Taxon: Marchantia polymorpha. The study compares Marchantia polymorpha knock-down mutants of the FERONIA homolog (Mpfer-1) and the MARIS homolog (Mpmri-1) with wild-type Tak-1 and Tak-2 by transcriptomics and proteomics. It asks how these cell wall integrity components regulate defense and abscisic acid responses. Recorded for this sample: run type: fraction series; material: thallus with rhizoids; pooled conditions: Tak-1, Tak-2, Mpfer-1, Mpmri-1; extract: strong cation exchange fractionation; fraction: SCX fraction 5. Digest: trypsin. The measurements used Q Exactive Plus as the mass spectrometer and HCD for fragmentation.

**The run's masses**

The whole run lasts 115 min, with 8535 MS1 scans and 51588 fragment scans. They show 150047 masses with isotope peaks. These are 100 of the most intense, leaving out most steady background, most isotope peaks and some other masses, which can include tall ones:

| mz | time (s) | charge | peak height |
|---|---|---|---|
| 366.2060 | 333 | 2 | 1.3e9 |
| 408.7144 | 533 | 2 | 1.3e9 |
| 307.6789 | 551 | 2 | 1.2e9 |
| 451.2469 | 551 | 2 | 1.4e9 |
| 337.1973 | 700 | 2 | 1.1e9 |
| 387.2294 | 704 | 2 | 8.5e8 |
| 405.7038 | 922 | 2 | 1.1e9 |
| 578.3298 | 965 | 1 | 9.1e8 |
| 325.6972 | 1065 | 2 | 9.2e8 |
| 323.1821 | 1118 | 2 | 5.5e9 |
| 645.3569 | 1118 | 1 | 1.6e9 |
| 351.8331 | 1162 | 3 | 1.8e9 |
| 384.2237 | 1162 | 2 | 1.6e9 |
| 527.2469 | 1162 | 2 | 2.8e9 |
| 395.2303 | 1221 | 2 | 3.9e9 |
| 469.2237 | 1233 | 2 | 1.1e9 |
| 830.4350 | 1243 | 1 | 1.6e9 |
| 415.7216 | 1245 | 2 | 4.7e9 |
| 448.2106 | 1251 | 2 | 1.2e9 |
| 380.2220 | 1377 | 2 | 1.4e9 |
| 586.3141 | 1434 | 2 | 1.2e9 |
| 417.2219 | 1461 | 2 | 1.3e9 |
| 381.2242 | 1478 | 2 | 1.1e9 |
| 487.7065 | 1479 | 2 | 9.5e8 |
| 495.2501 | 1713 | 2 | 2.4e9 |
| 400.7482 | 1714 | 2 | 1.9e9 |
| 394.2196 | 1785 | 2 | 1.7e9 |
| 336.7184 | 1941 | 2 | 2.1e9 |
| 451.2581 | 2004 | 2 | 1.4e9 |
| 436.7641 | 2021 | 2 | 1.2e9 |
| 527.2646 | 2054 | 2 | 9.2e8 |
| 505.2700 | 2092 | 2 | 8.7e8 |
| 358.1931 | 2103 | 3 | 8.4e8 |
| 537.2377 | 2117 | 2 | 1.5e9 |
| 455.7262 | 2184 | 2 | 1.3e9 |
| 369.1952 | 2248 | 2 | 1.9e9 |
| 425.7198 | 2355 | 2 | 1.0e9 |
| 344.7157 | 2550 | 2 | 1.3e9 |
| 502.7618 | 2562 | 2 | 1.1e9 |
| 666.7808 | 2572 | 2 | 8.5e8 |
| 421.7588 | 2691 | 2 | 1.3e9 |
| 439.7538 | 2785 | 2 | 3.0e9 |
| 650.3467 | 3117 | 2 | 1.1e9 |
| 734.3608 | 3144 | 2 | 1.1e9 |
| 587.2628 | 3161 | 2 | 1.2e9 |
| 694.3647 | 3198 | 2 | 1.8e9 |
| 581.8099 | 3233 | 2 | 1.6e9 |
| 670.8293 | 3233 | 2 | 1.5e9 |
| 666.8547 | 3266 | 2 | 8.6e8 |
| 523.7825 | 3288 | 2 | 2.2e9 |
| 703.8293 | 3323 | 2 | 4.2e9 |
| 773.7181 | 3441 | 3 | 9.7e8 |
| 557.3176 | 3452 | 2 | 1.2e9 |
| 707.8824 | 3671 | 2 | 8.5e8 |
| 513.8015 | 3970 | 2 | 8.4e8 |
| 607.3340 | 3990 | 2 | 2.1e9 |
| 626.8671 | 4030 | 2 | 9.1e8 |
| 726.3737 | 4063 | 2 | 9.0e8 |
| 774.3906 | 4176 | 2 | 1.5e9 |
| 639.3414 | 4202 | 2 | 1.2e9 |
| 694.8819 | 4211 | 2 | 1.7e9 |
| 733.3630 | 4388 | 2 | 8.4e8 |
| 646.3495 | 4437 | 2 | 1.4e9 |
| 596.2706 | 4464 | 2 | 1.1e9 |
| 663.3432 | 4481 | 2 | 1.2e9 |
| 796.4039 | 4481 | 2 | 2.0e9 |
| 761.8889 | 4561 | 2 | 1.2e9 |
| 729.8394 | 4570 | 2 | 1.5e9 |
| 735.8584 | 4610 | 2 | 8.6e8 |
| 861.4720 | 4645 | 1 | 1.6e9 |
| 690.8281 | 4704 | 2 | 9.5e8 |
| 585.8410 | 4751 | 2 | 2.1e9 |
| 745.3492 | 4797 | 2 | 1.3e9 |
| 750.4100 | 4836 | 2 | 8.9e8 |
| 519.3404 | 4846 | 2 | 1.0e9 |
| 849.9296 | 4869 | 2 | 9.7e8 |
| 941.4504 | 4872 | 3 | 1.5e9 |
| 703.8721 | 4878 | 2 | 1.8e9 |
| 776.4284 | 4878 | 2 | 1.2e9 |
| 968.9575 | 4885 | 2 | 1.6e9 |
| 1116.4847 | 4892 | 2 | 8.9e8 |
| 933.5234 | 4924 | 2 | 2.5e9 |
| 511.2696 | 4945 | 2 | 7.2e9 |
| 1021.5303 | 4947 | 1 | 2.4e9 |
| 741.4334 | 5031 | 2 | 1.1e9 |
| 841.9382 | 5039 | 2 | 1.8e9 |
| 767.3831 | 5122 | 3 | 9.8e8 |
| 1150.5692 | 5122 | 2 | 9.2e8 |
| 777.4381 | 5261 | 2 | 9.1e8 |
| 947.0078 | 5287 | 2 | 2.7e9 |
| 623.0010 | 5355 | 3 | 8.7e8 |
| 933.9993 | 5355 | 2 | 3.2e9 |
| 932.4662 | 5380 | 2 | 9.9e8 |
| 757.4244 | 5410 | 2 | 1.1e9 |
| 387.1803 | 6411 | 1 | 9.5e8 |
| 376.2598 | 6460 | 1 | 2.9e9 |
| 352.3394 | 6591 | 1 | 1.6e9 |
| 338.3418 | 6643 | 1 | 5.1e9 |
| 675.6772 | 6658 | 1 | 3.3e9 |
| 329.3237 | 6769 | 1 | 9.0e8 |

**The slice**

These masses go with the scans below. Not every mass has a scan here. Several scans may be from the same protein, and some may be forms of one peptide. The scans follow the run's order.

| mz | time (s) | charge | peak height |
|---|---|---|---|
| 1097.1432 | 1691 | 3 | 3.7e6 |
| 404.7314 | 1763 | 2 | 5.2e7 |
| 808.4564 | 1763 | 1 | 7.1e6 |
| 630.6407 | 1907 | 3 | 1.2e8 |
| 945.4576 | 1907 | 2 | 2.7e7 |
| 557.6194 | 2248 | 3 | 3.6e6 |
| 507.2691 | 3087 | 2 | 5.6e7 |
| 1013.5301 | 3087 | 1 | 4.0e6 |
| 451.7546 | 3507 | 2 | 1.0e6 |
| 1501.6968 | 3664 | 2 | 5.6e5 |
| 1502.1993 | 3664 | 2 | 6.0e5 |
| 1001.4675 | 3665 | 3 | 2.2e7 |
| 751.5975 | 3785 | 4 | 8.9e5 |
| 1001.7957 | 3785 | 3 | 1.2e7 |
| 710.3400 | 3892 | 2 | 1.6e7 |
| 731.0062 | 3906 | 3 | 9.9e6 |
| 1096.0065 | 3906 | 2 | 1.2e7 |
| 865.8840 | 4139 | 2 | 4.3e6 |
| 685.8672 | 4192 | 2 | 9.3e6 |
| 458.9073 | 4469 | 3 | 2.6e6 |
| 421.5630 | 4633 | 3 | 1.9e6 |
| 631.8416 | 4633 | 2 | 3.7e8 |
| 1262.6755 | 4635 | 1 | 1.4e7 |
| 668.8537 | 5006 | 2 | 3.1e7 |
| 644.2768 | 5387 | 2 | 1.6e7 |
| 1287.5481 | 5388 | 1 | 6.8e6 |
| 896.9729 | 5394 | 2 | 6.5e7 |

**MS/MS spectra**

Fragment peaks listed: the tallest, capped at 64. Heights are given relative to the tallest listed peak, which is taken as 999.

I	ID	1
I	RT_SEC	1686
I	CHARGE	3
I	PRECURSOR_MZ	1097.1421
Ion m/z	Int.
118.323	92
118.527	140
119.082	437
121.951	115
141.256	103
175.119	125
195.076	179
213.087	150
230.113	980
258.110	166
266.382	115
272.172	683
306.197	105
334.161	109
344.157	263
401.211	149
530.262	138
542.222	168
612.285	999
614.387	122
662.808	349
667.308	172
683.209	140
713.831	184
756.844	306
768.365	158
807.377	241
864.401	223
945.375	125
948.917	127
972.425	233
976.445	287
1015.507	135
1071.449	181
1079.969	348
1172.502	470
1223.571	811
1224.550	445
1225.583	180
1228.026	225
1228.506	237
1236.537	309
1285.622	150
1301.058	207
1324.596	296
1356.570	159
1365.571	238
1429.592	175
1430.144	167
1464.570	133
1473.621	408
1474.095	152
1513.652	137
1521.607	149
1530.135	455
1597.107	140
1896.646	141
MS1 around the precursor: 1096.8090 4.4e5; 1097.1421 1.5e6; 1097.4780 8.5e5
Leading candidate: TQNSEQEQGQSQSENTSTTPTQETHEEPR selected as M+1
How sure: 0.95
Protein: Uncharacterized protein (Mp_5g06340, A0AAF6BFJ2)
Assigned peaks: 175.119 is y1, 213.087 is b2-NH3, 230.113 is b2, 272.172 is y2, 334.161 is y5^2+, 344.157 is b3, 401.211 is y3, 530.262 is y4, 542.222 is b5-H2O, 612.285 is y10^2+, 662.808 is y11^2+, 667.308 is y5, 756.844 is y13^2+, 768.365 is y6, 807.377 is y14^2+, 864.401 is y15^2+, 945.375 is b8, 972.425 is y17^2+, 1071.449 is y19-NH3^2+, 1079.969 is y19^2+, 1172.502 is y21^2+, 1223.571 is y10, 1228.026 is y22-NH3^2+, 1236.537 is y22^2+, 1301.058 is y23^2+, 1324.596 is y11, 1356.570 is y24-NH3^2+, 1429.592 is y25^2+, 1521.607 is y27-NH3^2+, 1530.135 is y27^2+

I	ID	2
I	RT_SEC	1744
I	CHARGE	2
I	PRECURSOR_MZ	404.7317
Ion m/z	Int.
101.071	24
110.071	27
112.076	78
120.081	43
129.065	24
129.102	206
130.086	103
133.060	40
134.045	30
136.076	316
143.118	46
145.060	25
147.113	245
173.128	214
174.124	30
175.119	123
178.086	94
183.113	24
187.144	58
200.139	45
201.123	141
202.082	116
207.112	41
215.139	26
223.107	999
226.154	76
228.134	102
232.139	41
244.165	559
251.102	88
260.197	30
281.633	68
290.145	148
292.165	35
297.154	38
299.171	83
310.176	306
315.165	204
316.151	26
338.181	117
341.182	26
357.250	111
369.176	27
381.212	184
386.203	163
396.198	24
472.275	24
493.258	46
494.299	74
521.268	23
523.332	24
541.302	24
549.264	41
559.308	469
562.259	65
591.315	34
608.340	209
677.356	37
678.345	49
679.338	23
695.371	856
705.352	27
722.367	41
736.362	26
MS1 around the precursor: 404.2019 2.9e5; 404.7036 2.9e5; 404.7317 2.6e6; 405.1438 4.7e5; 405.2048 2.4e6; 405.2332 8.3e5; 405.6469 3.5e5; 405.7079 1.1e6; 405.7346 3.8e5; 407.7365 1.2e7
Leading candidate: ISNLAYK
How sure: 0.99
Protein: Ricin B lectin domain-containing protein (AXG93_2646s1090, A0A176W4Q4)
Assigned peaks: 129.102 is y1-H2O, 130.086 is y1-NH3, 136.076 is immonium Y, 147.113 is y1, 173.128 is a2, 183.113 is b2-H2O, 201.123 is b2, 292.165 is y2-H2O, 297.154 is b3-H2O, 299.171 is internal-NLA, 310.176 is y2, 315.165 is b3, 381.212 is y3, 386.203 is internal-SNLA, 494.299 is y4, 591.315 is y5-NH3, 608.340 is y5, 677.356 is y6-H2O, 678.345 is y6-NH3, 695.371 is y6
Likely also present: SYSDLPK [z=2] - 244.165 is y2, 251.102 is b2, 357.250 is y3, 472.275 is y4, 559.308 is y5, 722.367 is y6

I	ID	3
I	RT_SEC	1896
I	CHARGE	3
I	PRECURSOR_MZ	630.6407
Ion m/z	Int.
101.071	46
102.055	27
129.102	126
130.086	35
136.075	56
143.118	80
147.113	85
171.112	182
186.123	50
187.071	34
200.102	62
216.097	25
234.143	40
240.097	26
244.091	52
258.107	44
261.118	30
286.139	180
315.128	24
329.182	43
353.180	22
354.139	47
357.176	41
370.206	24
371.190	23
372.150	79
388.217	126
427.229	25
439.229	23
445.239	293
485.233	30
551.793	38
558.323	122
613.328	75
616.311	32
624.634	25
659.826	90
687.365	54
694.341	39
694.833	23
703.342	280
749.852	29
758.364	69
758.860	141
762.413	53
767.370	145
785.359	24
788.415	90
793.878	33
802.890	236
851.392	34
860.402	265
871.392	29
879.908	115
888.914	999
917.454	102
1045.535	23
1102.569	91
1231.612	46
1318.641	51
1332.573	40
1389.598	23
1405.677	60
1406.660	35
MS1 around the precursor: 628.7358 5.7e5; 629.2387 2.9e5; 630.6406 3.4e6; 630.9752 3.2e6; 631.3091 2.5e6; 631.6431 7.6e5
Leading candidate: IGDAQSSEGKETEIGPGSK
How sure: 0.99
Protein: Ferredoxin thioredoxin reductase alpha chain domain-containing protein (AXG93_620s1110, A0A176VQQ7)
Assigned peaks: 101.071 is immonium Q, 102.055 is immonium E, 129.102 is y1-H2O, 130.086 is y1-NH3, 143.118 is a2, 147.113 is y1, 171.112 is b2, 186.123 is internal-GK, 187.071 is internal-DA, 200.102 is internal-AQ, 216.097 is internal-QS, 234.143 is y2, 244.091 is internal-GDA, 286.139 is b3, 315.128 is internal-DAQ, 329.182 is a4, 357.176 is b4, 370.206 is y4-H2O, 371.190 is y4-NH3, 372.150 is internal-GDAQ, 388.217 is y4, 427.229 is y5-H2O, 445.239 is y5, 485.233 is b5, 551.793 is y11^2+, 558.323 is y6, 616.311 is y12^2+, 624.634 is precursor-H2O^3+, 659.826 is y13^2+, 687.365 is y7, 694.341 is y14-H2O^2+, 694.833 is y14-NH3^2+, 703.342 is y14^2+, 758.364 is y15-H2O^2+, 758.860 is y15-NH3^2+, 767.370 is y15^2+, 788.415 is y8, 793.878 is y16-H2O^2+, 802.890 is y16^2+, 851.392 is y17-H2O^2+, 860.402 is y17^2+, 879.908 is y18-H2O^2+, 888.914 is y18^2+, 917.454 is y9, 1102.569 is y11, 1231.612 is y12, 1318.641 is y13, 1405.677 is y14

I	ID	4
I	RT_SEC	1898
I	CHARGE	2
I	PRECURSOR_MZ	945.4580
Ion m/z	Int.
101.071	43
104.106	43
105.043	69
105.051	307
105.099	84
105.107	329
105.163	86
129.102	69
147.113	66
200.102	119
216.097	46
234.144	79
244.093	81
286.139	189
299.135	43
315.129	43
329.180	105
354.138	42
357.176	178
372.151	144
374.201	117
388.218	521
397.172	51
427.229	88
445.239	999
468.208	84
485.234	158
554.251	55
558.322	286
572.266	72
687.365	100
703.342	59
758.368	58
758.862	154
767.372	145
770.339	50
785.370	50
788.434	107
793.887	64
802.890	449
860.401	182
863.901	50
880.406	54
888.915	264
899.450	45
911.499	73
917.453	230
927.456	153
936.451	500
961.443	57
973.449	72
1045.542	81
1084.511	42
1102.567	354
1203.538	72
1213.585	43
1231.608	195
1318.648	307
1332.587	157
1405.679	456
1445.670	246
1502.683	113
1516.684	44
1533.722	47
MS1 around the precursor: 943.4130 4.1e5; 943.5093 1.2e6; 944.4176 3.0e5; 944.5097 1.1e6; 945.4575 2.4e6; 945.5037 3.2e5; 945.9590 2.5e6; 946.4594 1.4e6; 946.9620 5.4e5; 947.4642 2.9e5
The same neutral mass as scan 3, at another charge and at about the same time. Shared peaks include that scan's y12, y13, y14, y14^2+, y15^2+, y16^2+, y17^2+ and y18^2+.
Leading candidate: IGDAQSSEGKETEIGPGSK
How sure: 0.99
Protein: Ferredoxin thioredoxin reductase alpha chain domain-containing protein (AXG93_620s1110, A0A176VQQ7)
Assigned peaks: 101.071 is immonium Q, 129.102 is y1-H2O, 147.113 is y1, 200.102 is internal-AQ, 216.097 is internal-QS, 234.144 is y2, 244.093 is internal-GDA, 286.139 is b3, 299.135 is internal-GPGS, 315.129 is internal-DAQ, 329.180 is a4, 357.176 is b4, 372.151 is internal-GDAQ, 388.218 is y4, 427.229 is y5-H2O, 445.239 is y5, 468.208 is b5-NH3, 485.234 is b5, 554.251 is b6-H2O, 558.322 is y6, 572.266 is b6, 687.365 is y7, 703.342 is y14^2+, 758.368 is y15-H2O^2+, 758.862 is y15-NH3^2+, 767.372 is y15^2+, 793.887 is y16-H2O^2+, 802.890 is y16^2+, 860.401 is y17^2+, 880.406 is y18-NH3^2+, 888.915 is y18^2+, 899.450 is y9-H2O, 917.453 is y9, 936.451 is precursor-H2O^2+, 973.449 is b10, 1045.542 is y10, 1102.567 is y11, 1203.538 is b12, 1231.608 is y12, 1318.648 is y13, 1332.587 is b13, 1405.679 is y14, 1445.670 is b14, 1502.683 is b15, 1533.722 is y15

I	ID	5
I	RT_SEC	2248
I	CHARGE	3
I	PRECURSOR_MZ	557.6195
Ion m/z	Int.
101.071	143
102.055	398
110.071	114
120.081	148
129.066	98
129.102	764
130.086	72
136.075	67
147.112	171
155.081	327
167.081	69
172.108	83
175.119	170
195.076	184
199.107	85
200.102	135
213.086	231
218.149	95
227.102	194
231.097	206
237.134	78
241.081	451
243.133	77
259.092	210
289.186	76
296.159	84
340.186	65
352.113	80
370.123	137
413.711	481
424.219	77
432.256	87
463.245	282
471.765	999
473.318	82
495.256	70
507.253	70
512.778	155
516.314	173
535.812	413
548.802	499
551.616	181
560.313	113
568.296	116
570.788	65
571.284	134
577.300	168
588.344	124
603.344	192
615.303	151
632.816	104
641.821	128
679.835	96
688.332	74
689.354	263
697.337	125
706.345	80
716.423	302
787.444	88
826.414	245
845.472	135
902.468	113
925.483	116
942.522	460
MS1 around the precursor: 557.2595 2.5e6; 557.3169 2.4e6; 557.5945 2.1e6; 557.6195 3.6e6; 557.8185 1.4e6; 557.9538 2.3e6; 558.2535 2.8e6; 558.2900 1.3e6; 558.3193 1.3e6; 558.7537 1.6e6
Leading candidate: QALEAQQDAQDAVKR
How sure: 0.90
Protein: Uncharacterized protein (Mp_5g06340, A0AAF6BFJ2)
Assigned peaks: 101.071 is a1, 102.055 is immonium E, 172.108 is a2, 175.119 is y1, 200.102 is b2, 296.159 is b3-NH3, 424.219 is b4-H2O, 473.318 is y4, 495.256 is b5-H2O, 507.253 is y9-NH3^2+, 551.616 is precursor-H2O^3+, 570.788 is y10-H2O^2+, 571.284 is y10-NH3^2+, 588.344 is y5, 679.835 is y12^2+, 787.444 is y7, 902.468 is y8
Likely also present: EEEEEVVHEQGISR [z=3] - 259.092 is b2, 432.256 is y4, 560.313 is y5, 689.354 is y6, 826.414 is y7, 925.483 is y8

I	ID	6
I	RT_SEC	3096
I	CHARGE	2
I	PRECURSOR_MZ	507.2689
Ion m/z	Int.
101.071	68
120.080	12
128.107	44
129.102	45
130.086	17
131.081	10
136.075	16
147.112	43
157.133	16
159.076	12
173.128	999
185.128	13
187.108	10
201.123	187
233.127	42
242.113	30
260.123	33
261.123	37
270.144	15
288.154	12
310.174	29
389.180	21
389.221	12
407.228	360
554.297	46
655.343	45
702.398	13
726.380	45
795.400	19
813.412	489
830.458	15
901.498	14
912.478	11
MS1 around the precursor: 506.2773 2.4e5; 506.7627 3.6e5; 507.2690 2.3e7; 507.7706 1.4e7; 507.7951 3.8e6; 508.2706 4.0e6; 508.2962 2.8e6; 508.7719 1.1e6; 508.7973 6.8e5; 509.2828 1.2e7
Leading candidate: TVSATFPYK
How sure: 0.99
Protein: Ferredoxin thioredoxin reductase alpha chain domain-containing protein (AXG93_620s1110, A0A176VQQ7)
Assigned peaks: 120.080 is immonium F, 129.102 is y1-H2O, 130.086 is y1-NH3, 131.081 is internal-SA-CO, 136.075 is immonium Y, 147.112 is y1, 159.076 is internal-SA, 173.128 is a2, 187.108 is internal-VS, 201.123 is b2, 233.127 is internal-PY-CO, 242.113 is internal-SAT-H2O, 260.123 is internal-SAT, 261.123 is internal-PY, 270.144 is b3-H2O, 288.154 is b3, 310.174 is y2, 407.228 is y3, 554.297 is y4, 655.343 is y5, 726.380 is y6, 795.400 is y7-H2O, 813.412 is y7, 912.478 is y8

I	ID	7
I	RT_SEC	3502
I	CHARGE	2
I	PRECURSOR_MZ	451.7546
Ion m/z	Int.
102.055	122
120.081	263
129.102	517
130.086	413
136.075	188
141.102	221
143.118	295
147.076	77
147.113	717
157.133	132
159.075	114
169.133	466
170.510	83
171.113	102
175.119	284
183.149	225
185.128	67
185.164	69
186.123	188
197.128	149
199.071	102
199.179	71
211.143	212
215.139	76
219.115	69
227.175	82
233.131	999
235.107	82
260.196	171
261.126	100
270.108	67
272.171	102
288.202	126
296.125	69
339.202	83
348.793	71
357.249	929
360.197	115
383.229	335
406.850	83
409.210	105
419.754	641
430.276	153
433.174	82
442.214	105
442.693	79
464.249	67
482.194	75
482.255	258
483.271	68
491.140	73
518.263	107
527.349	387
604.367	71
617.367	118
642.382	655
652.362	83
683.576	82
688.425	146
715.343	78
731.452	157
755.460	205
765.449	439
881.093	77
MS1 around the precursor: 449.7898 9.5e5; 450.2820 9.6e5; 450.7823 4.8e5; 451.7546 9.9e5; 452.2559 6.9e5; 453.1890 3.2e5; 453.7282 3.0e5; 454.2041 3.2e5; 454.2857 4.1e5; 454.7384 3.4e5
Leading candidate: M(ox)IDGLPLK
How sure: 0.99
Protein: riboflavin kinase (AXG93_3786s1210, A0A176W114)
Assigned peaks: 129.102 is y1-H2O, 130.086 is y1-NH3, 147.113 is y1, 197.128 is b2-CH4SO, 233.131 is a2, 260.196 is y2, 261.126 is b2, 357.249 is y3, 419.754 is precursor-CH4SO^2+, 433.174 is b4, 527.349 is y5, 642.382 is y6, 755.460 is y7

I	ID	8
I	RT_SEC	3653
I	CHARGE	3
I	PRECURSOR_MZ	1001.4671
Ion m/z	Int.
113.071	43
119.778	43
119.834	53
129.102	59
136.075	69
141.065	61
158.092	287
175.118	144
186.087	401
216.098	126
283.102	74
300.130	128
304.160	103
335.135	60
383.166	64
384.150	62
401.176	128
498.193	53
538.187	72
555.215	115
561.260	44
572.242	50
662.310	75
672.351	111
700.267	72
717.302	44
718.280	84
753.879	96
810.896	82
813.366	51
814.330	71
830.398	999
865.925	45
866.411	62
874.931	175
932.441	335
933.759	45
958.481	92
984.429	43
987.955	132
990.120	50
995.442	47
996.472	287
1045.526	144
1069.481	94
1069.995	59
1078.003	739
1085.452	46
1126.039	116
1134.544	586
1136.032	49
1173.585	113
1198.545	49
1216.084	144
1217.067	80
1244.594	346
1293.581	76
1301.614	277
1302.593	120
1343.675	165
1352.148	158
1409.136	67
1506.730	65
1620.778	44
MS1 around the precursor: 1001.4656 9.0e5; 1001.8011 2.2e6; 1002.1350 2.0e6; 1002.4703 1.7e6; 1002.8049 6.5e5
Leading candidate: NANTNGYLYQDQNYGLQSKPATQEER
How sure: 0.99
Protein: Ricin B lectin domain-containing protein (AXG93_2646s1090, A0A176W4Q4)
Assigned peaks: 136.075 is immonium Y, 158.092 is a2, 175.118 is y1, 186.087 is b2, 216.098 is internal-NT, 283.102 is b3-NH3, 300.130 is b3, 304.160 is y2, 335.135 is internal-NGY, 383.166 is b4-H2O, 384.150 is b4-NH3, 401.176 is b4, 498.193 is b5-NH3, 555.215 is b6-NH3, 561.260 is y4, 572.242 is b6, 662.310 is y5, 672.351 is y12^2+, 717.302 is b7-H2O, 718.280 is b7-NH3, 753.879 is y13^2+, 810.896 is y14^2+, 813.366 is y7-NH3, 830.398 is y7, 865.925 is y15-H2O^2+, 866.411 is y15-NH3^2+, 874.931 is y15^2+, 932.441 is y16^2+, 958.481 is y8, 987.955 is y17-NH3^2+, 996.472 is y17^2+, 1045.526 is y9, 1069.481 is y18-NH3^2+, 1078.003 is y18^2+, 1126.039 is y19-NH3^2+, 1134.544 is y19^2+, 1173.585 is y10, 1216.084 is y20^2+, 1244.594 is y21^2+, 1301.614 is y22^2+, 1343.675 is y12, 1352.148 is y23^2+, 1409.136 is y24^2+, 1506.730 is y13, 1620.778 is y14

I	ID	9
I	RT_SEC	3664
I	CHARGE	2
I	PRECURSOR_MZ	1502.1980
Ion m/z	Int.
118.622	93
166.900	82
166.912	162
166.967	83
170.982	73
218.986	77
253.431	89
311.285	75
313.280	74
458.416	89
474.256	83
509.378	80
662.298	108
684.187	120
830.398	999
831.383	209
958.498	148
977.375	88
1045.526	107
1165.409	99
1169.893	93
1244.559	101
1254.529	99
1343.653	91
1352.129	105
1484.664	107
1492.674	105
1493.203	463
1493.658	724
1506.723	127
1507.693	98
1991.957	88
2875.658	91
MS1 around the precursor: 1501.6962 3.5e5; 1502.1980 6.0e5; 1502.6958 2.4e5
Leading candidate: NANTNGYLYQDQNYGLQSKPATQEER selected as M+1
How sure: 0.90
Protein: Ricin B lectin domain-containing protein (AXG93_2646s1090, A0A176W4Q4)
Assigned peaks: 662.298 is y5, 830.398 is y7, 958.498 is y8, 1045.526 is y9, 1254.529 is b11, 1352.129 is y23^2+, 1492.674 is precursor-H2O^2+, 1493.203 is precursor-NH3^2+, 1991.957 is y17

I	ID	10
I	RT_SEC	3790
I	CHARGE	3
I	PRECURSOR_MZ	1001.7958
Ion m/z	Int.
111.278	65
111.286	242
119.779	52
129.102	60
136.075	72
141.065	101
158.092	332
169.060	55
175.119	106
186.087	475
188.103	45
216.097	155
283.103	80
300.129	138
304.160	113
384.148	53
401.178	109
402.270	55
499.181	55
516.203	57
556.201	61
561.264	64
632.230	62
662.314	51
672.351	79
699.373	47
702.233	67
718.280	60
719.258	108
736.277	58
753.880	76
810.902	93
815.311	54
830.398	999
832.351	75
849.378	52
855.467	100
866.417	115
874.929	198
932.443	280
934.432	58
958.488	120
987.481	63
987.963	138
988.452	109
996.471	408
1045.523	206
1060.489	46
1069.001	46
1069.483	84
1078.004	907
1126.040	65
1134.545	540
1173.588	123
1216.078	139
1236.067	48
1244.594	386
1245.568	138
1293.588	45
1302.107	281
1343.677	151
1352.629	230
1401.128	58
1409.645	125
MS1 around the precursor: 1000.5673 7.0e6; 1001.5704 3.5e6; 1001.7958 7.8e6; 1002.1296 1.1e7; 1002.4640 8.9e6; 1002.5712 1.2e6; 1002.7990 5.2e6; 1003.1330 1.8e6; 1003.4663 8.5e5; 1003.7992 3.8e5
Compared with scan 8, the neutral mass is about 0.99 Da heavier. Recurring here: that scan's y14^2+, y15^2+, y16^2+, y17^2+, y18^2+, y19^2+, y20^2+ and y21^2+. Moved by the same mass, divided by the ion's charge: that scan's y22^2+ to 1302.107, y23^2+ to 1352.629, y24^2+ to 1409.645.
Leading candidate: NANTN(deam)GYLYQDQNYGLQSKPATQEER
How sure: 0.99
Protein: Ricin B lectin domain-containing protein (AXG93_2646s1090, A0A176W4Q4)
Assigned peaks: 136.075 is immonium Y, 158.092 is a2, 169.060 is b2-NH3, 175.119 is y1, 186.087 is b2, 188.103 is internal-NT-CO, 216.097 is internal-NT, 283.103 is b3-NH3, 300.129 is b3, 304.160 is y2, 384.148 is b4-NH3, 401.178 is b4, 499.181 is b5-NH3, 516.203 is b5, 556.201 is b6-NH3, 561.264 is y4, 662.314 is y5, 672.351 is y12^2+, 718.280 is b7-H2O, 719.258 is b7-NH3, 753.880 is y13^2+, 810.902 is y14^2+, 830.398 is y7, 832.351 is b8-NH3, 849.378 is b8, 866.417 is y15-NH3^2+, 874.929 is y15^2+, 932.443 is y16^2+, 958.488 is y8, 987.963 is y17-NH3^2+, 996.471 is y17^2+, 1045.523 is y9, 1069.001 is y18-H2O^2+, 1069.483 is y18-NH3^2+, 1078.004 is y18^2+, 1126.040 is y19-NH3^2+, 1134.545 is y19^2+, 1173.588 is y10, 1216.078 is y20^2+, 1236.067 is y21-NH3^2+, 1244.594 is y21^2+, 1293.588 is y22-NH3^2+, 1302.107 is y22^2+, 1343.677 is y12, 1352.629 is y23^2+, 1401.128 is y24-NH3^2+, 1409.645 is y24^2+

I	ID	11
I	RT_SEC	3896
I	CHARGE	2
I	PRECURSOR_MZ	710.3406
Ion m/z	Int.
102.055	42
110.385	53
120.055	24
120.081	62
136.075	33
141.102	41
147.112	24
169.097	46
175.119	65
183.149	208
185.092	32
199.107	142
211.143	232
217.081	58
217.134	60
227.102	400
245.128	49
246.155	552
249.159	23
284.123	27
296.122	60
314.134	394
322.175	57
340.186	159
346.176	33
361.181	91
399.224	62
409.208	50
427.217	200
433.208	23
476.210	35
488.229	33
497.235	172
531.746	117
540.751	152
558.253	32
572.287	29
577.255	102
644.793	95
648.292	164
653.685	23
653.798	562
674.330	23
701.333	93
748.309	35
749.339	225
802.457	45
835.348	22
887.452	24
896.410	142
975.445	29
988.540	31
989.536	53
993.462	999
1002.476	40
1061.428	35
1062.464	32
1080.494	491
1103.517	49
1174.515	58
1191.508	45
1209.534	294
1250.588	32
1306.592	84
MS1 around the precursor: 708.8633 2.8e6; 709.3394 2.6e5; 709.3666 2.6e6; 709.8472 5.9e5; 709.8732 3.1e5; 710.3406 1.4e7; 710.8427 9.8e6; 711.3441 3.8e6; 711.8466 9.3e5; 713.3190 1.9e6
Leading candidate: LPESPFTATDDAR
How sure: 0.99
Protein: VOC domain-containing protein (AXG93_1748s1180, A0A176VKE7)
Assigned peaks: 102.055 is immonium E, 120.081 is immonium F, 175.119 is y1, 183.149 is a2, 185.092 is internal-SP, 199.107 is internal-PE-CO, 211.143 is b2, 217.081 is internal-ES, 217.134 is internal-PF-CO, 227.102 is internal-PE, 245.128 is internal-PF, 246.155 is y2, 296.122 is internal-PES-H2O, 314.134 is internal-PES, 322.175 is b3-H2O, 340.186 is b3, 346.176 is internal-PFT, 361.181 is y3, 399.224 is a4, 409.208 is b4-H2O, 427.217 is b4, 433.208 is internal-SPFT, 476.210 is y4, 488.229 is y9-H2O^2+, 497.235 is y9^2+, 531.746 is y10-H2O^2+, 540.751 is y10^2+, 558.253 is internal-PESPF, 577.255 is y5, 644.793 is y12-H2O^2+, 648.292 is y6, 653.798 is y12^2+, 701.333 is precursor-H2O^2+, 749.339 is y7, 896.410 is y8, 975.445 is y9-H2O, 993.462 is y9, 1080.494 is y10, 1174.515 is b11, 1209.534 is y11, 1306.592 is y12

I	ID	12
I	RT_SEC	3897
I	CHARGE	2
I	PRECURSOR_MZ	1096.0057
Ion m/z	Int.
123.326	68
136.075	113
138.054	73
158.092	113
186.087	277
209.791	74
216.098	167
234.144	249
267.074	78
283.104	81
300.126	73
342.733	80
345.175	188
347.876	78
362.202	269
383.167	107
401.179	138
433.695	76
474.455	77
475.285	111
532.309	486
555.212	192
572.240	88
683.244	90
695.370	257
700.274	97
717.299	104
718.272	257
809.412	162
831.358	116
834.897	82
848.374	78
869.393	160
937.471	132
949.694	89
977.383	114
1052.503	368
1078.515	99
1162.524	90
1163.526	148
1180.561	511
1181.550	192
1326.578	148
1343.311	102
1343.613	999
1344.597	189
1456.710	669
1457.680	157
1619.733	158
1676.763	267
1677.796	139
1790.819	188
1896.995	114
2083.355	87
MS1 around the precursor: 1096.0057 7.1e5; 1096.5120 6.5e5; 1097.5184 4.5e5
Relative to scan 8, the neutral mass is about 811.38 Da lighter. Recurring here: that scan's b2, b3, b4 and b6. Shifted by that mass: that scan's y9 to 234.144 (y2 here), y10 to 362.202 (y3 here), y14 to 809.412 (y7 here).
Leading candidate: NANTNGYLYQDQNYGLQSK
How sure: 0.99
Protein: Ricin B lectin domain-containing protein (AXG93_2646s1090, A0A176W4Q4)
Assigned peaks: 136.075 is immonium Y, 158.092 is a2, 186.087 is b2, 216.098 is internal-NT, 234.144 is y2, 283.104 is b3-NH3, 300.126 is b3, 345.175 is y3-NH3, 362.202 is y3, 383.167 is b4-H2O, 401.179 is b4, 475.285 is y4, 532.309 is y5, 555.212 is b6-NH3, 572.240 is b6, 695.370 is y6, 717.299 is b7-H2O, 718.272 is b7-NH3, 809.412 is y7, 831.358 is b8-NH3, 848.374 is b8, 937.471 is y8, 1052.503 is y9, 1163.526 is y10-NH3, 1180.561 is y10, 1326.578 is y11-NH3, 1343.613 is y11, 1456.710 is y12, 1676.763 is y14, 1790.819 is y15

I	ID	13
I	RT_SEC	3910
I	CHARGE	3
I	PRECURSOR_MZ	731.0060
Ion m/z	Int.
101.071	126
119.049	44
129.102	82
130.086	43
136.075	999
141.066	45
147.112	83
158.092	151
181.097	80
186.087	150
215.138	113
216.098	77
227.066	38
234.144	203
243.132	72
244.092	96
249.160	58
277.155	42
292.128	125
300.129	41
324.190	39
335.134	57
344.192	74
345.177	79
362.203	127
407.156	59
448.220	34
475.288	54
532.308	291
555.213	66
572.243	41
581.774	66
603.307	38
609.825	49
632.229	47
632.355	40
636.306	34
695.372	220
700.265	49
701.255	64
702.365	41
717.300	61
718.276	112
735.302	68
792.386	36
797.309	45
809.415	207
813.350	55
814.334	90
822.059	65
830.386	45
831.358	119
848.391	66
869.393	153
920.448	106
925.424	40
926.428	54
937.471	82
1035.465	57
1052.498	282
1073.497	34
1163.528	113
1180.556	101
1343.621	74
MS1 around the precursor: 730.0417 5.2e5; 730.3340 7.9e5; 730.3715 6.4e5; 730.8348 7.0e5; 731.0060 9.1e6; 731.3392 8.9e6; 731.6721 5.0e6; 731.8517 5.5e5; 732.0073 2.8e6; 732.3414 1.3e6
The same neutral mass as scan 12, at another charge and at about the same time. Recurring here: scan 12's y4, y5, y6, y7, y8, y9, y10 and y11.
Leading candidate: NANTNGYLYQDQNYGLQSK
How sure: 0.99
Protein: Ricin B lectin domain-containing protein (AXG93_2646s1090, A0A176W4Q4)
Assigned peaks: 101.071 is immonium Q, 129.102 is y1-H2O, 130.086 is y1-NH3, 136.075 is immonium Y, 147.112 is y1, 158.092 is a2, 186.087 is b2, 216.098 is internal-NT, 234.144 is y2, 244.092 is internal-QD, 249.160 is internal-YL-CO, 277.155 is internal-YL, 292.128 is internal-YQ, 300.129 is b3, 335.134 is internal-NGY, 344.192 is y3-H2O, 345.177 is y3-NH3, 362.203 is y3, 407.156 is internal-YQD, 448.220 is internal-NGYL, 475.288 is y4, 532.308 is y5, 555.213 is b6-NH3, 572.243 is b6, 581.774 is y10-H2O^2+, 695.372 is y6, 717.300 is b7-H2O, 718.276 is b7-NH3, 735.302 is b7, 792.386 is y7-NH3, 809.415 is y7, 831.358 is b8-NH3, 848.391 is b8, 920.448 is y8-NH3, 937.471 is y8, 1035.465 is y9-NH3, 1052.498 is y9, 1163.528 is y10-NH3, 1180.556 is y10, 1343.621 is y11

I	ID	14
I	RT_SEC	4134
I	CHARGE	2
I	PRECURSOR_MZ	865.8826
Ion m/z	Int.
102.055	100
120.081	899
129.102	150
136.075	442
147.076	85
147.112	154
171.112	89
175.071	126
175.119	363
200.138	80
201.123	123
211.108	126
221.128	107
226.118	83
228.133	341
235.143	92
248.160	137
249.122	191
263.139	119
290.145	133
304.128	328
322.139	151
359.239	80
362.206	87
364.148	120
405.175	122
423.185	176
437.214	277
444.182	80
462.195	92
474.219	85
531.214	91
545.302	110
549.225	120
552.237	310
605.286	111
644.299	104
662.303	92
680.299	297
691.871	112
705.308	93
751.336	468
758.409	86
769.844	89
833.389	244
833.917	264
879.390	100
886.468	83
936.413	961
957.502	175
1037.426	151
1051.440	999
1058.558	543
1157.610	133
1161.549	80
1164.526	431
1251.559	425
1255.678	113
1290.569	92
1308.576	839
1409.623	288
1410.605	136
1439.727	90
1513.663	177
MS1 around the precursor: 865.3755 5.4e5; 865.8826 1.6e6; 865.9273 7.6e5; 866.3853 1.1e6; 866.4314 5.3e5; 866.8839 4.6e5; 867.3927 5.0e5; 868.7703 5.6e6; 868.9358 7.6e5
Leading candidate: SSFTGSLDGQAQDFDR
How sure: 0.99
Protein: Uncharacterized protein (Mp_1g12710, A0AAF6APG7)
Assigned peaks: 120.081 is immonium F, 147.076 is a2, 175.071 is b2, 175.119 is y1, 201.123 is internal-SL, 221.128 is internal-FT-CO, 249.122 is internal-FT, 290.145 is y2, 304.128 is b3-H2O, 322.139 is b3, 405.175 is b4-H2O, 423.185 is b4, 437.214 is y3, 462.195 is b5-H2O, 549.225 is b6-H2O, 552.237 is y4, 680.299 is y5, 751.336 is y6, 769.844 is y14-H2O^2+, 879.390 is y7, 936.413 is y8, 1051.440 is y9, 1164.526 is y10, 1251.559 is y11, 1290.569 is y12-H2O, 1308.576 is y12, 1409.623 is y13

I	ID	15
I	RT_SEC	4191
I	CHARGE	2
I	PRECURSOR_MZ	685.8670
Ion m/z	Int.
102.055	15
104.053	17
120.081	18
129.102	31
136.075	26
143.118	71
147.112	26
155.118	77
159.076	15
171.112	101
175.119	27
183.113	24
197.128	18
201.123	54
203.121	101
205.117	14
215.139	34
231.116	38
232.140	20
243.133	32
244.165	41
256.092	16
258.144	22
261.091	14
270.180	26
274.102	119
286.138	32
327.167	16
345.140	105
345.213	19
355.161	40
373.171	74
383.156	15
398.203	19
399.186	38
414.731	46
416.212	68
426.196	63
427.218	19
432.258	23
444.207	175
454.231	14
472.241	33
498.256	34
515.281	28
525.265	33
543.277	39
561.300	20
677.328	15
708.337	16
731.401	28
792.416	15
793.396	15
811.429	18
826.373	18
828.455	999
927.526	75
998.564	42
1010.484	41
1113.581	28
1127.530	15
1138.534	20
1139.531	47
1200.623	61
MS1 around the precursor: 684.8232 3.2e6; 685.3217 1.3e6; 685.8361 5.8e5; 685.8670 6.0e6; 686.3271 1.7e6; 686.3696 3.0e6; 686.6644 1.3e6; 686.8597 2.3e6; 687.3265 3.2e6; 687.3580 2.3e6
Leading candidate: VASDAVPGLELGSR
How sure: 0.99
Protein: Uncharacterized protein (Mp_1g12710, A0AAF6APG7)
Assigned peaks: 102.055 is immonium E, 143.118 is a2, 159.076 is internal-AS, 171.112 is b2, 175.119 is y1, 197.128 is internal-VP, 215.139 is internal-LE-CO, 243.133 is internal-LE, 256.092 is internal-ASD-H2O, 258.144 is b3, 274.102 is internal-ASD, 286.138 is internal-DAV, 345.140 is internal-ASDA, 355.161 is b4-H2O, 373.171 is b4, 414.731 is y8^2+, 416.212 is a5, 426.196 is b5-H2O, 432.258 is y4, 444.207 is b5, 515.281 is a6, 525.265 is b6-H2O, 543.277 is b6, 561.300 is y5, 731.401 is y7, 792.416 is b9-H2O, 811.429 is y8-NH3, 828.455 is y8, 927.526 is y9, 998.564 is y10, 1113.581 is y11, 1200.623 is y12

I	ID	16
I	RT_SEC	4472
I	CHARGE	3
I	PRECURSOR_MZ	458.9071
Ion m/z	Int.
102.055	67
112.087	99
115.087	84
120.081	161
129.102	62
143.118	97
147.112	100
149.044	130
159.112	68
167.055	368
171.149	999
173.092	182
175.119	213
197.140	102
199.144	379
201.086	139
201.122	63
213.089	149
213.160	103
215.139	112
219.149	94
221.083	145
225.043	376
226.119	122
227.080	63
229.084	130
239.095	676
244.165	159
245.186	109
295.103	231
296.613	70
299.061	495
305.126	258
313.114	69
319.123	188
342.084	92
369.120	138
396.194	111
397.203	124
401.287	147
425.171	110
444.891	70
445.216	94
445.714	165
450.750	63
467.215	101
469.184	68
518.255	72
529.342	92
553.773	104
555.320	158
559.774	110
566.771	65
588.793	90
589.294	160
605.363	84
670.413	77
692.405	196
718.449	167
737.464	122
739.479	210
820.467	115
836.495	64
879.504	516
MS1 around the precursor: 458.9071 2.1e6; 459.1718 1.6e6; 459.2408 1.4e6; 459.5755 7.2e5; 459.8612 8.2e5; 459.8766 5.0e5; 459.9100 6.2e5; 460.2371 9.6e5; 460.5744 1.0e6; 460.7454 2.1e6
Leading candidate: no confident match

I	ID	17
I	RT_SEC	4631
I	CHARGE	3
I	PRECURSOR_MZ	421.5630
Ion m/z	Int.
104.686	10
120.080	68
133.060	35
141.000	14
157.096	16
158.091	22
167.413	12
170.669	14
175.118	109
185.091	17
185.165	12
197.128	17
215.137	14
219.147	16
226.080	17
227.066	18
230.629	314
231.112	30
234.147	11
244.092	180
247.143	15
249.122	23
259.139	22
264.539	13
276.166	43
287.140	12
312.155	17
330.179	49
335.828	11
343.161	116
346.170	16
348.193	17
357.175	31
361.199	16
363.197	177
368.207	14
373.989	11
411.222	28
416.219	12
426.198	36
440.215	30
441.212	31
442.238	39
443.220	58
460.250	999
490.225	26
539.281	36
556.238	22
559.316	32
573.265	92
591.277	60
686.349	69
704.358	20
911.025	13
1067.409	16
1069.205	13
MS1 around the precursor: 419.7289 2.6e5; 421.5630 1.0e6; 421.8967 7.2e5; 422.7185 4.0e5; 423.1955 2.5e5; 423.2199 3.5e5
Leading candidate: DQVFTLVPSTR
How sure: 0.99
Protein: Ricin B lectin domain-containing protein (AXG93_2646s1090, A0A176W4Q4)
Assigned peaks: 120.080 is immonium F, 157.096 is internal-PS-CO, 158.091 is y1-NH3, 175.118 is y1, 185.091 is internal-PS, 197.128 is internal-VP, 215.137 is internal-TL, 219.147 is internal-VF-CO, 226.080 is b2-H2O, 227.066 is b2-NH3, 230.629 is y4^2+, 231.112 is internal-FT-H2O, 244.092 is b2, 247.143 is internal-VF, 249.122 is internal-FT, 259.139 is y2-NH3, 276.166 is y2, 330.179 is internal-VFT-H2O, 343.161 is b3, 346.170 is y3-NH3, 348.193 is internal-VFT, 363.197 is y3, 442.238 is y4-H2O, 443.220 is y4-NH3, 460.250 is y4, 490.225 is b4, 559.316 is y5, 573.265 is b5-H2O, 591.277 is b5, 686.349 is b6-H2O, 704.358 is b6

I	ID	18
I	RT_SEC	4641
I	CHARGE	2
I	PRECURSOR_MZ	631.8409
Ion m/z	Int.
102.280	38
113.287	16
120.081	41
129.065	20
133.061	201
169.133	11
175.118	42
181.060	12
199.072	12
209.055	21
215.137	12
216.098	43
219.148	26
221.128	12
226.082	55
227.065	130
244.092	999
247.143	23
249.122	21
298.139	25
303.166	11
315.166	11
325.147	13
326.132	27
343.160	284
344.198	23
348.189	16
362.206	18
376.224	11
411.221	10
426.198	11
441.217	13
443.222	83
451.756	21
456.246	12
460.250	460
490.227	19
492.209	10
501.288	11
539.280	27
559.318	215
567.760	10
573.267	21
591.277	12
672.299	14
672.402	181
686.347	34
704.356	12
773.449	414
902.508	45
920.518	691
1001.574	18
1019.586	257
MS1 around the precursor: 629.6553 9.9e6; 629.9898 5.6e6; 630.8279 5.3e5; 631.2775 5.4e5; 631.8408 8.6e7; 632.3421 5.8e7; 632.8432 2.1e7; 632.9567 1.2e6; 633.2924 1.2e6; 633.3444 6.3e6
The same neutral mass as scan 17, at another charge and at about the same time. Recurring here: scan 17's b2, b3, b4, b5, b6, y1, y4 and y5.
Leading candidate: DQVFTLVPSTR
How sure: 0.99
Protein: Ricin B lectin domain-containing protein (AXG93_2646s1090, A0A176W4Q4)
Assigned peaks: 120.081 is immonium F, 175.118 is y1, 215.137 is internal-TL, 216.098 is a2, 219.148 is internal-VF-CO, 221.128 is internal-FT-CO, 226.082 is b2-H2O, 227.065 is b2-NH3, 244.092 is b2, 247.143 is internal-VF, 249.122 is internal-FT, 315.166 is a3, 325.147 is b3-H2O, 326.132 is b3-NH3, 343.160 is b3, 344.198 is internal-FTL-H2O, 348.189 is internal-VFT, 362.206 is internal-FTL, 443.222 is y4-NH3, 451.756 is y8-H2O^2+, 460.250 is y4, 490.227 is b4, 501.288 is y9-H2O^2+, 559.318 is y5, 573.267 is b5-H2O, 591.277 is b5, 672.402 is y6, 686.347 is b6-H2O, 704.356 is b6, 773.449 is y7, 902.508 is y8-H2O, 920.518 is y8, 1001.574 is y9-H2O, 1019.586 is y9

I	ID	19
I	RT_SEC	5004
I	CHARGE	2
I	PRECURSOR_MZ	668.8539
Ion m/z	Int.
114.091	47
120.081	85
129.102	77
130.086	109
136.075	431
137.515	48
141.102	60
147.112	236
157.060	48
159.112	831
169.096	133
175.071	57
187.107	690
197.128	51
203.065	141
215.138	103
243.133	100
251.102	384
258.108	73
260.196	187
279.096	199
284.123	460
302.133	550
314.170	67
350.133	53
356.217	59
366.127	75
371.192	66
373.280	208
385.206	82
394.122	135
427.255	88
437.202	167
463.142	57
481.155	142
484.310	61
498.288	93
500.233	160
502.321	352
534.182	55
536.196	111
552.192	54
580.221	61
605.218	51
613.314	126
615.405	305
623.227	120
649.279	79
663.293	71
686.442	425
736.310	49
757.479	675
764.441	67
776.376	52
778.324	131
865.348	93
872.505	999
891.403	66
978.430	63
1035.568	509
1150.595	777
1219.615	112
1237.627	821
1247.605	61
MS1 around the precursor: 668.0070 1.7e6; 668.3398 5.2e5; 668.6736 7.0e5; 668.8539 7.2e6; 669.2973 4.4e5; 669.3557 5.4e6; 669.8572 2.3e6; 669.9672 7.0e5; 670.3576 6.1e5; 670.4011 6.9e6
Leading candidate: VSDYDAAIELLK
How sure: 0.99
Protein: VOC domain-containing protein (AXG93_1748s1180, A0A176VKE7)
Assigned peaks: 129.102 is y1-H2O, 130.086 is y1-NH3, 136.075 is immonium Y, 147.112 is y1, 159.112 is a2, 169.096 is b2-H2O, 175.071 is internal-SD-CO, 187.107 is b2, 203.065 is internal-SD, 215.138 is internal-IE-CO, 243.133 is internal-IE, 251.102 is internal-DY-CO, 258.108 is internal-DAA, 260.196 is y2, 279.096 is internal-DY, 284.123 is b3-H2O, 302.133 is b3, 314.170 is internal-AIE, 350.133 is internal-YDA, 356.217 is internal-IEL, 366.127 is internal-SDY, 371.192 is internal-DAAI, 373.280 is y3, 385.206 is internal-AAIE, 394.122 is internal-DYD, 427.255 is internal-AIEL, 481.155 is internal-SDYD, 484.310 is y4-H2O, 502.321 is y4, 580.221 is b5, 615.405 is y5, 686.442 is y6, 757.479 is y7, 872.505 is y8, 1035.568 is y9, 1150.595 is y10, 1219.615 is y11-H2O, 1237.627 is y11

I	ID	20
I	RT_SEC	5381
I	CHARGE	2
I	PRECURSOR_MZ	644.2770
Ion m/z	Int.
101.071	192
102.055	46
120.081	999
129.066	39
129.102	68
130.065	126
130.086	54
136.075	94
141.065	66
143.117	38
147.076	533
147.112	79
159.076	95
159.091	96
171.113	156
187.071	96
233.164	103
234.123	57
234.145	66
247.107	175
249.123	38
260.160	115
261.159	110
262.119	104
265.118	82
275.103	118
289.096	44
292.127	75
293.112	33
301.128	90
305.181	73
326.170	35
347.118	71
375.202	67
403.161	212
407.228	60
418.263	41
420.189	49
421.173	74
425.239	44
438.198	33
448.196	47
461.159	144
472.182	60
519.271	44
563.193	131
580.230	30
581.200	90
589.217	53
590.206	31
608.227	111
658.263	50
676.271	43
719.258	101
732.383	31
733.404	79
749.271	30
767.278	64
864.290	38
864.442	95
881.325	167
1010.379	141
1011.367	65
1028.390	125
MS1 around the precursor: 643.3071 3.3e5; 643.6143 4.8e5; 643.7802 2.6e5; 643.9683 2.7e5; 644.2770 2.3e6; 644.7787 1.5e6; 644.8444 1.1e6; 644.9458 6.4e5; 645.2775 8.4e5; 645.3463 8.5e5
Leading candidate: EYQC(cam)WNFLGA
How sure: 0.99
Protein: Ricin B lectin domain-containing protein (AXG93_2646s1090, A0A176W4Q4)
Assigned peaks: 101.071 is immonium Q, 102.055 is a1, 120.081 is immonium F, 129.066 is y2-H2O, 136.075 is immonium Y, 143.117 is internal-LG-CO, 147.076 is y2, 159.091 is immonium W, 171.113 is internal-LG, 233.164 is internal-FL-CO, 234.123 is internal-NF-CO, 260.160 is y3, 261.159 is internal-FL, 262.119 is internal-NF, 265.118 is a2, 275.103 is b2-H2O, 289.096 is internal-QC(cam), 292.127 is internal-YQ, 293.112 is b2, 301.128 is internal-WN, 347.118 is internal-C(cam)W, 375.202 is internal-NFL, 403.161 is b3-H2O, 407.228 is y4, 421.173 is b3, 448.196 is internal-WNF, 461.159 is internal-C(cam)WN, 563.193 is b4-H2O, 581.200 is b4, 589.217 is internal-QC(cam)WN, 608.227 is internal-C(cam)WNF, 749.271 is b5-H2O, 767.278 is b5, 864.290 is b6-NH3, 881.325 is b6, 1010.379 is b7-H2O, 1011.367 is b7-NH3, 1028.390 is b7

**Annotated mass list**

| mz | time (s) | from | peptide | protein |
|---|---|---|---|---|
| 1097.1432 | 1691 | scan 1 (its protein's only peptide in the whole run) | TQNSEQEQGQSQSENTSTTPTQETHEEPR selected as M+1 | Uncharacterized protein (A0AAF6BFJ2) (rests on one peptide) |
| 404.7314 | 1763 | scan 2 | ISNLAYK | Ricin B lectin domain-containing protein (A0A176W4Q4) |
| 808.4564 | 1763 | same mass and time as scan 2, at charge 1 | ISNLAYK | Ricin B lectin domain-containing protein (A0A176W4Q4) |
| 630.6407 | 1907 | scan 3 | IGDAQSSEGKETEIGPGSK | Ferredoxin thioredoxin reductase alpha chain domain-containing protein (A0A176VQQ7) |
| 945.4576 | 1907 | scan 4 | IGDAQSSEGKETEIGPGSK | Ferredoxin thioredoxin reductase alpha chain domain-containing protein (A0A176VQQ7) |
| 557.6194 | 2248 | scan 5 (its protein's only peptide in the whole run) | QALEAQQDAQDAVKR | Uncharacterized protein (A0AAF6BFJ2) (rests on one peptide) |
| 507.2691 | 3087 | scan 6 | TVSATFPYK | Ferredoxin thioredoxin reductase alpha chain domain-containing protein (A0A176VQQ7) |
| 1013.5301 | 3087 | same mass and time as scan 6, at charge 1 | TVSATFPYK | Ferredoxin thioredoxin reductase alpha chain domain-containing protein (A0A176VQQ7) |
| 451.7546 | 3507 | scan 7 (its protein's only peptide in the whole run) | M(ox)IDGLPLK | riboflavin kinase (A0A176W114) (rests on one peptide) |
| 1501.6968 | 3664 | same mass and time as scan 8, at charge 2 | NANTNGYLYQDQNYGLQSKPATQEER | Ricin B lectin domain-containing protein (A0A176W4Q4) |
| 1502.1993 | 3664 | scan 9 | NANTNGYLYQDQNYGLQSKPATQEER selected as M+1 | Ricin B lectin domain-containing protein (A0A176W4Q4) |
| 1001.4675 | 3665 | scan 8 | NANTNGYLYQDQNYGLQSKPATQEER | Ricin B lectin domain-containing protein (A0A176W4Q4) |
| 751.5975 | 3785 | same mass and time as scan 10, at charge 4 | NANTN(deam)GYLYQDQNYGLQSKPATQEER | Ricin B lectin domain-containing protein (A0A176W4Q4) |
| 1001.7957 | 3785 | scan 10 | NANTN(deam)GYLYQDQNYGLQSKPATQEER | Ricin B lectin domain-containing protein (A0A176W4Q4) |
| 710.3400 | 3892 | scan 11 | LPESPFTATDDAR | VOC domain-containing protein (A0A176VKE7) |
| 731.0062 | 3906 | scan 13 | NANTNGYLYQDQNYGLQSK | Ricin B lectin domain-containing protein (A0A176W4Q4) |
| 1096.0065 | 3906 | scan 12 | NANTNGYLYQDQNYGLQSK | Ricin B lectin domain-containing protein (A0A176W4Q4) |
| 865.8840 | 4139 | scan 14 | SSFTGSLDGQAQDFDR | Uncharacterized protein (A0AAF6APG7) |
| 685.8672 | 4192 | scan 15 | VASDAVPGLELGSR | Uncharacterized protein (A0AAF6APG7) |
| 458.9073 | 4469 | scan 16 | not assigned | - |
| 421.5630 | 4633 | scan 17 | DQVFTLVPSTR | Ricin B lectin domain-containing protein (A0A176W4Q4) |
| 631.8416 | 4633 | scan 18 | DQVFTLVPSTR | Ricin B lectin domain-containing protein (A0A176W4Q4) |
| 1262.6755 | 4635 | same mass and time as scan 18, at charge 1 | DQVFTLVPSTR | Ricin B lectin domain-containing protein (A0A176W4Q4) |
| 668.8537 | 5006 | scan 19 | VSDYDAAIELLK | VOC domain-containing protein (A0A176VKE7) |
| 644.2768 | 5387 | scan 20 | EYQC(cam)WNFLGA | Ricin B lectin domain-containing protein (A0A176W4Q4) |
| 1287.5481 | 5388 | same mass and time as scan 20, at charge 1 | EYQC(cam)WNFLGA | Ricin B lectin domain-containing protein (A0A176W4Q4) |
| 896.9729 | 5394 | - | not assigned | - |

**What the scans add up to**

- Scans 1 and 5: 2 peptides of Uncharacterized protein (Mp_5g06340, A0AAF6BFJ2). These scans cover residues 14-42 and 57-71 of its 278 residues.
- Scans 2, 8, 9, 10, 12, 13, 17, 18 and 20: 5 peptides of Ricin B lectin domain-containing protein (AXG93_2646s1090, A0A176W4Q4). These scans cover residues 152-177, 206-212, 237-247 and 328-337 of its 337 residues.
- Scans 3, 4 and 6: 2 peptides of Ferredoxin thioredoxin reductase alpha chain domain-containing protein (AXG93_620s1110, A0A176VQQ7). These scans cover residues 81-99 and 137-145 of its 172 residues.
- Scans 11 and 19: 2 peptides of VOC domain-containing protein (AXG93_1748s1180, A0A176VKE7). These scans cover residues 68-80 and 96-107 of its 145 residues.
- Scans 14 and 15: 2 peptides of Uncharacterized protein (Mp_1g12710, A0AAF6APG7). These scans cover residues 84-113 of its 439 residues.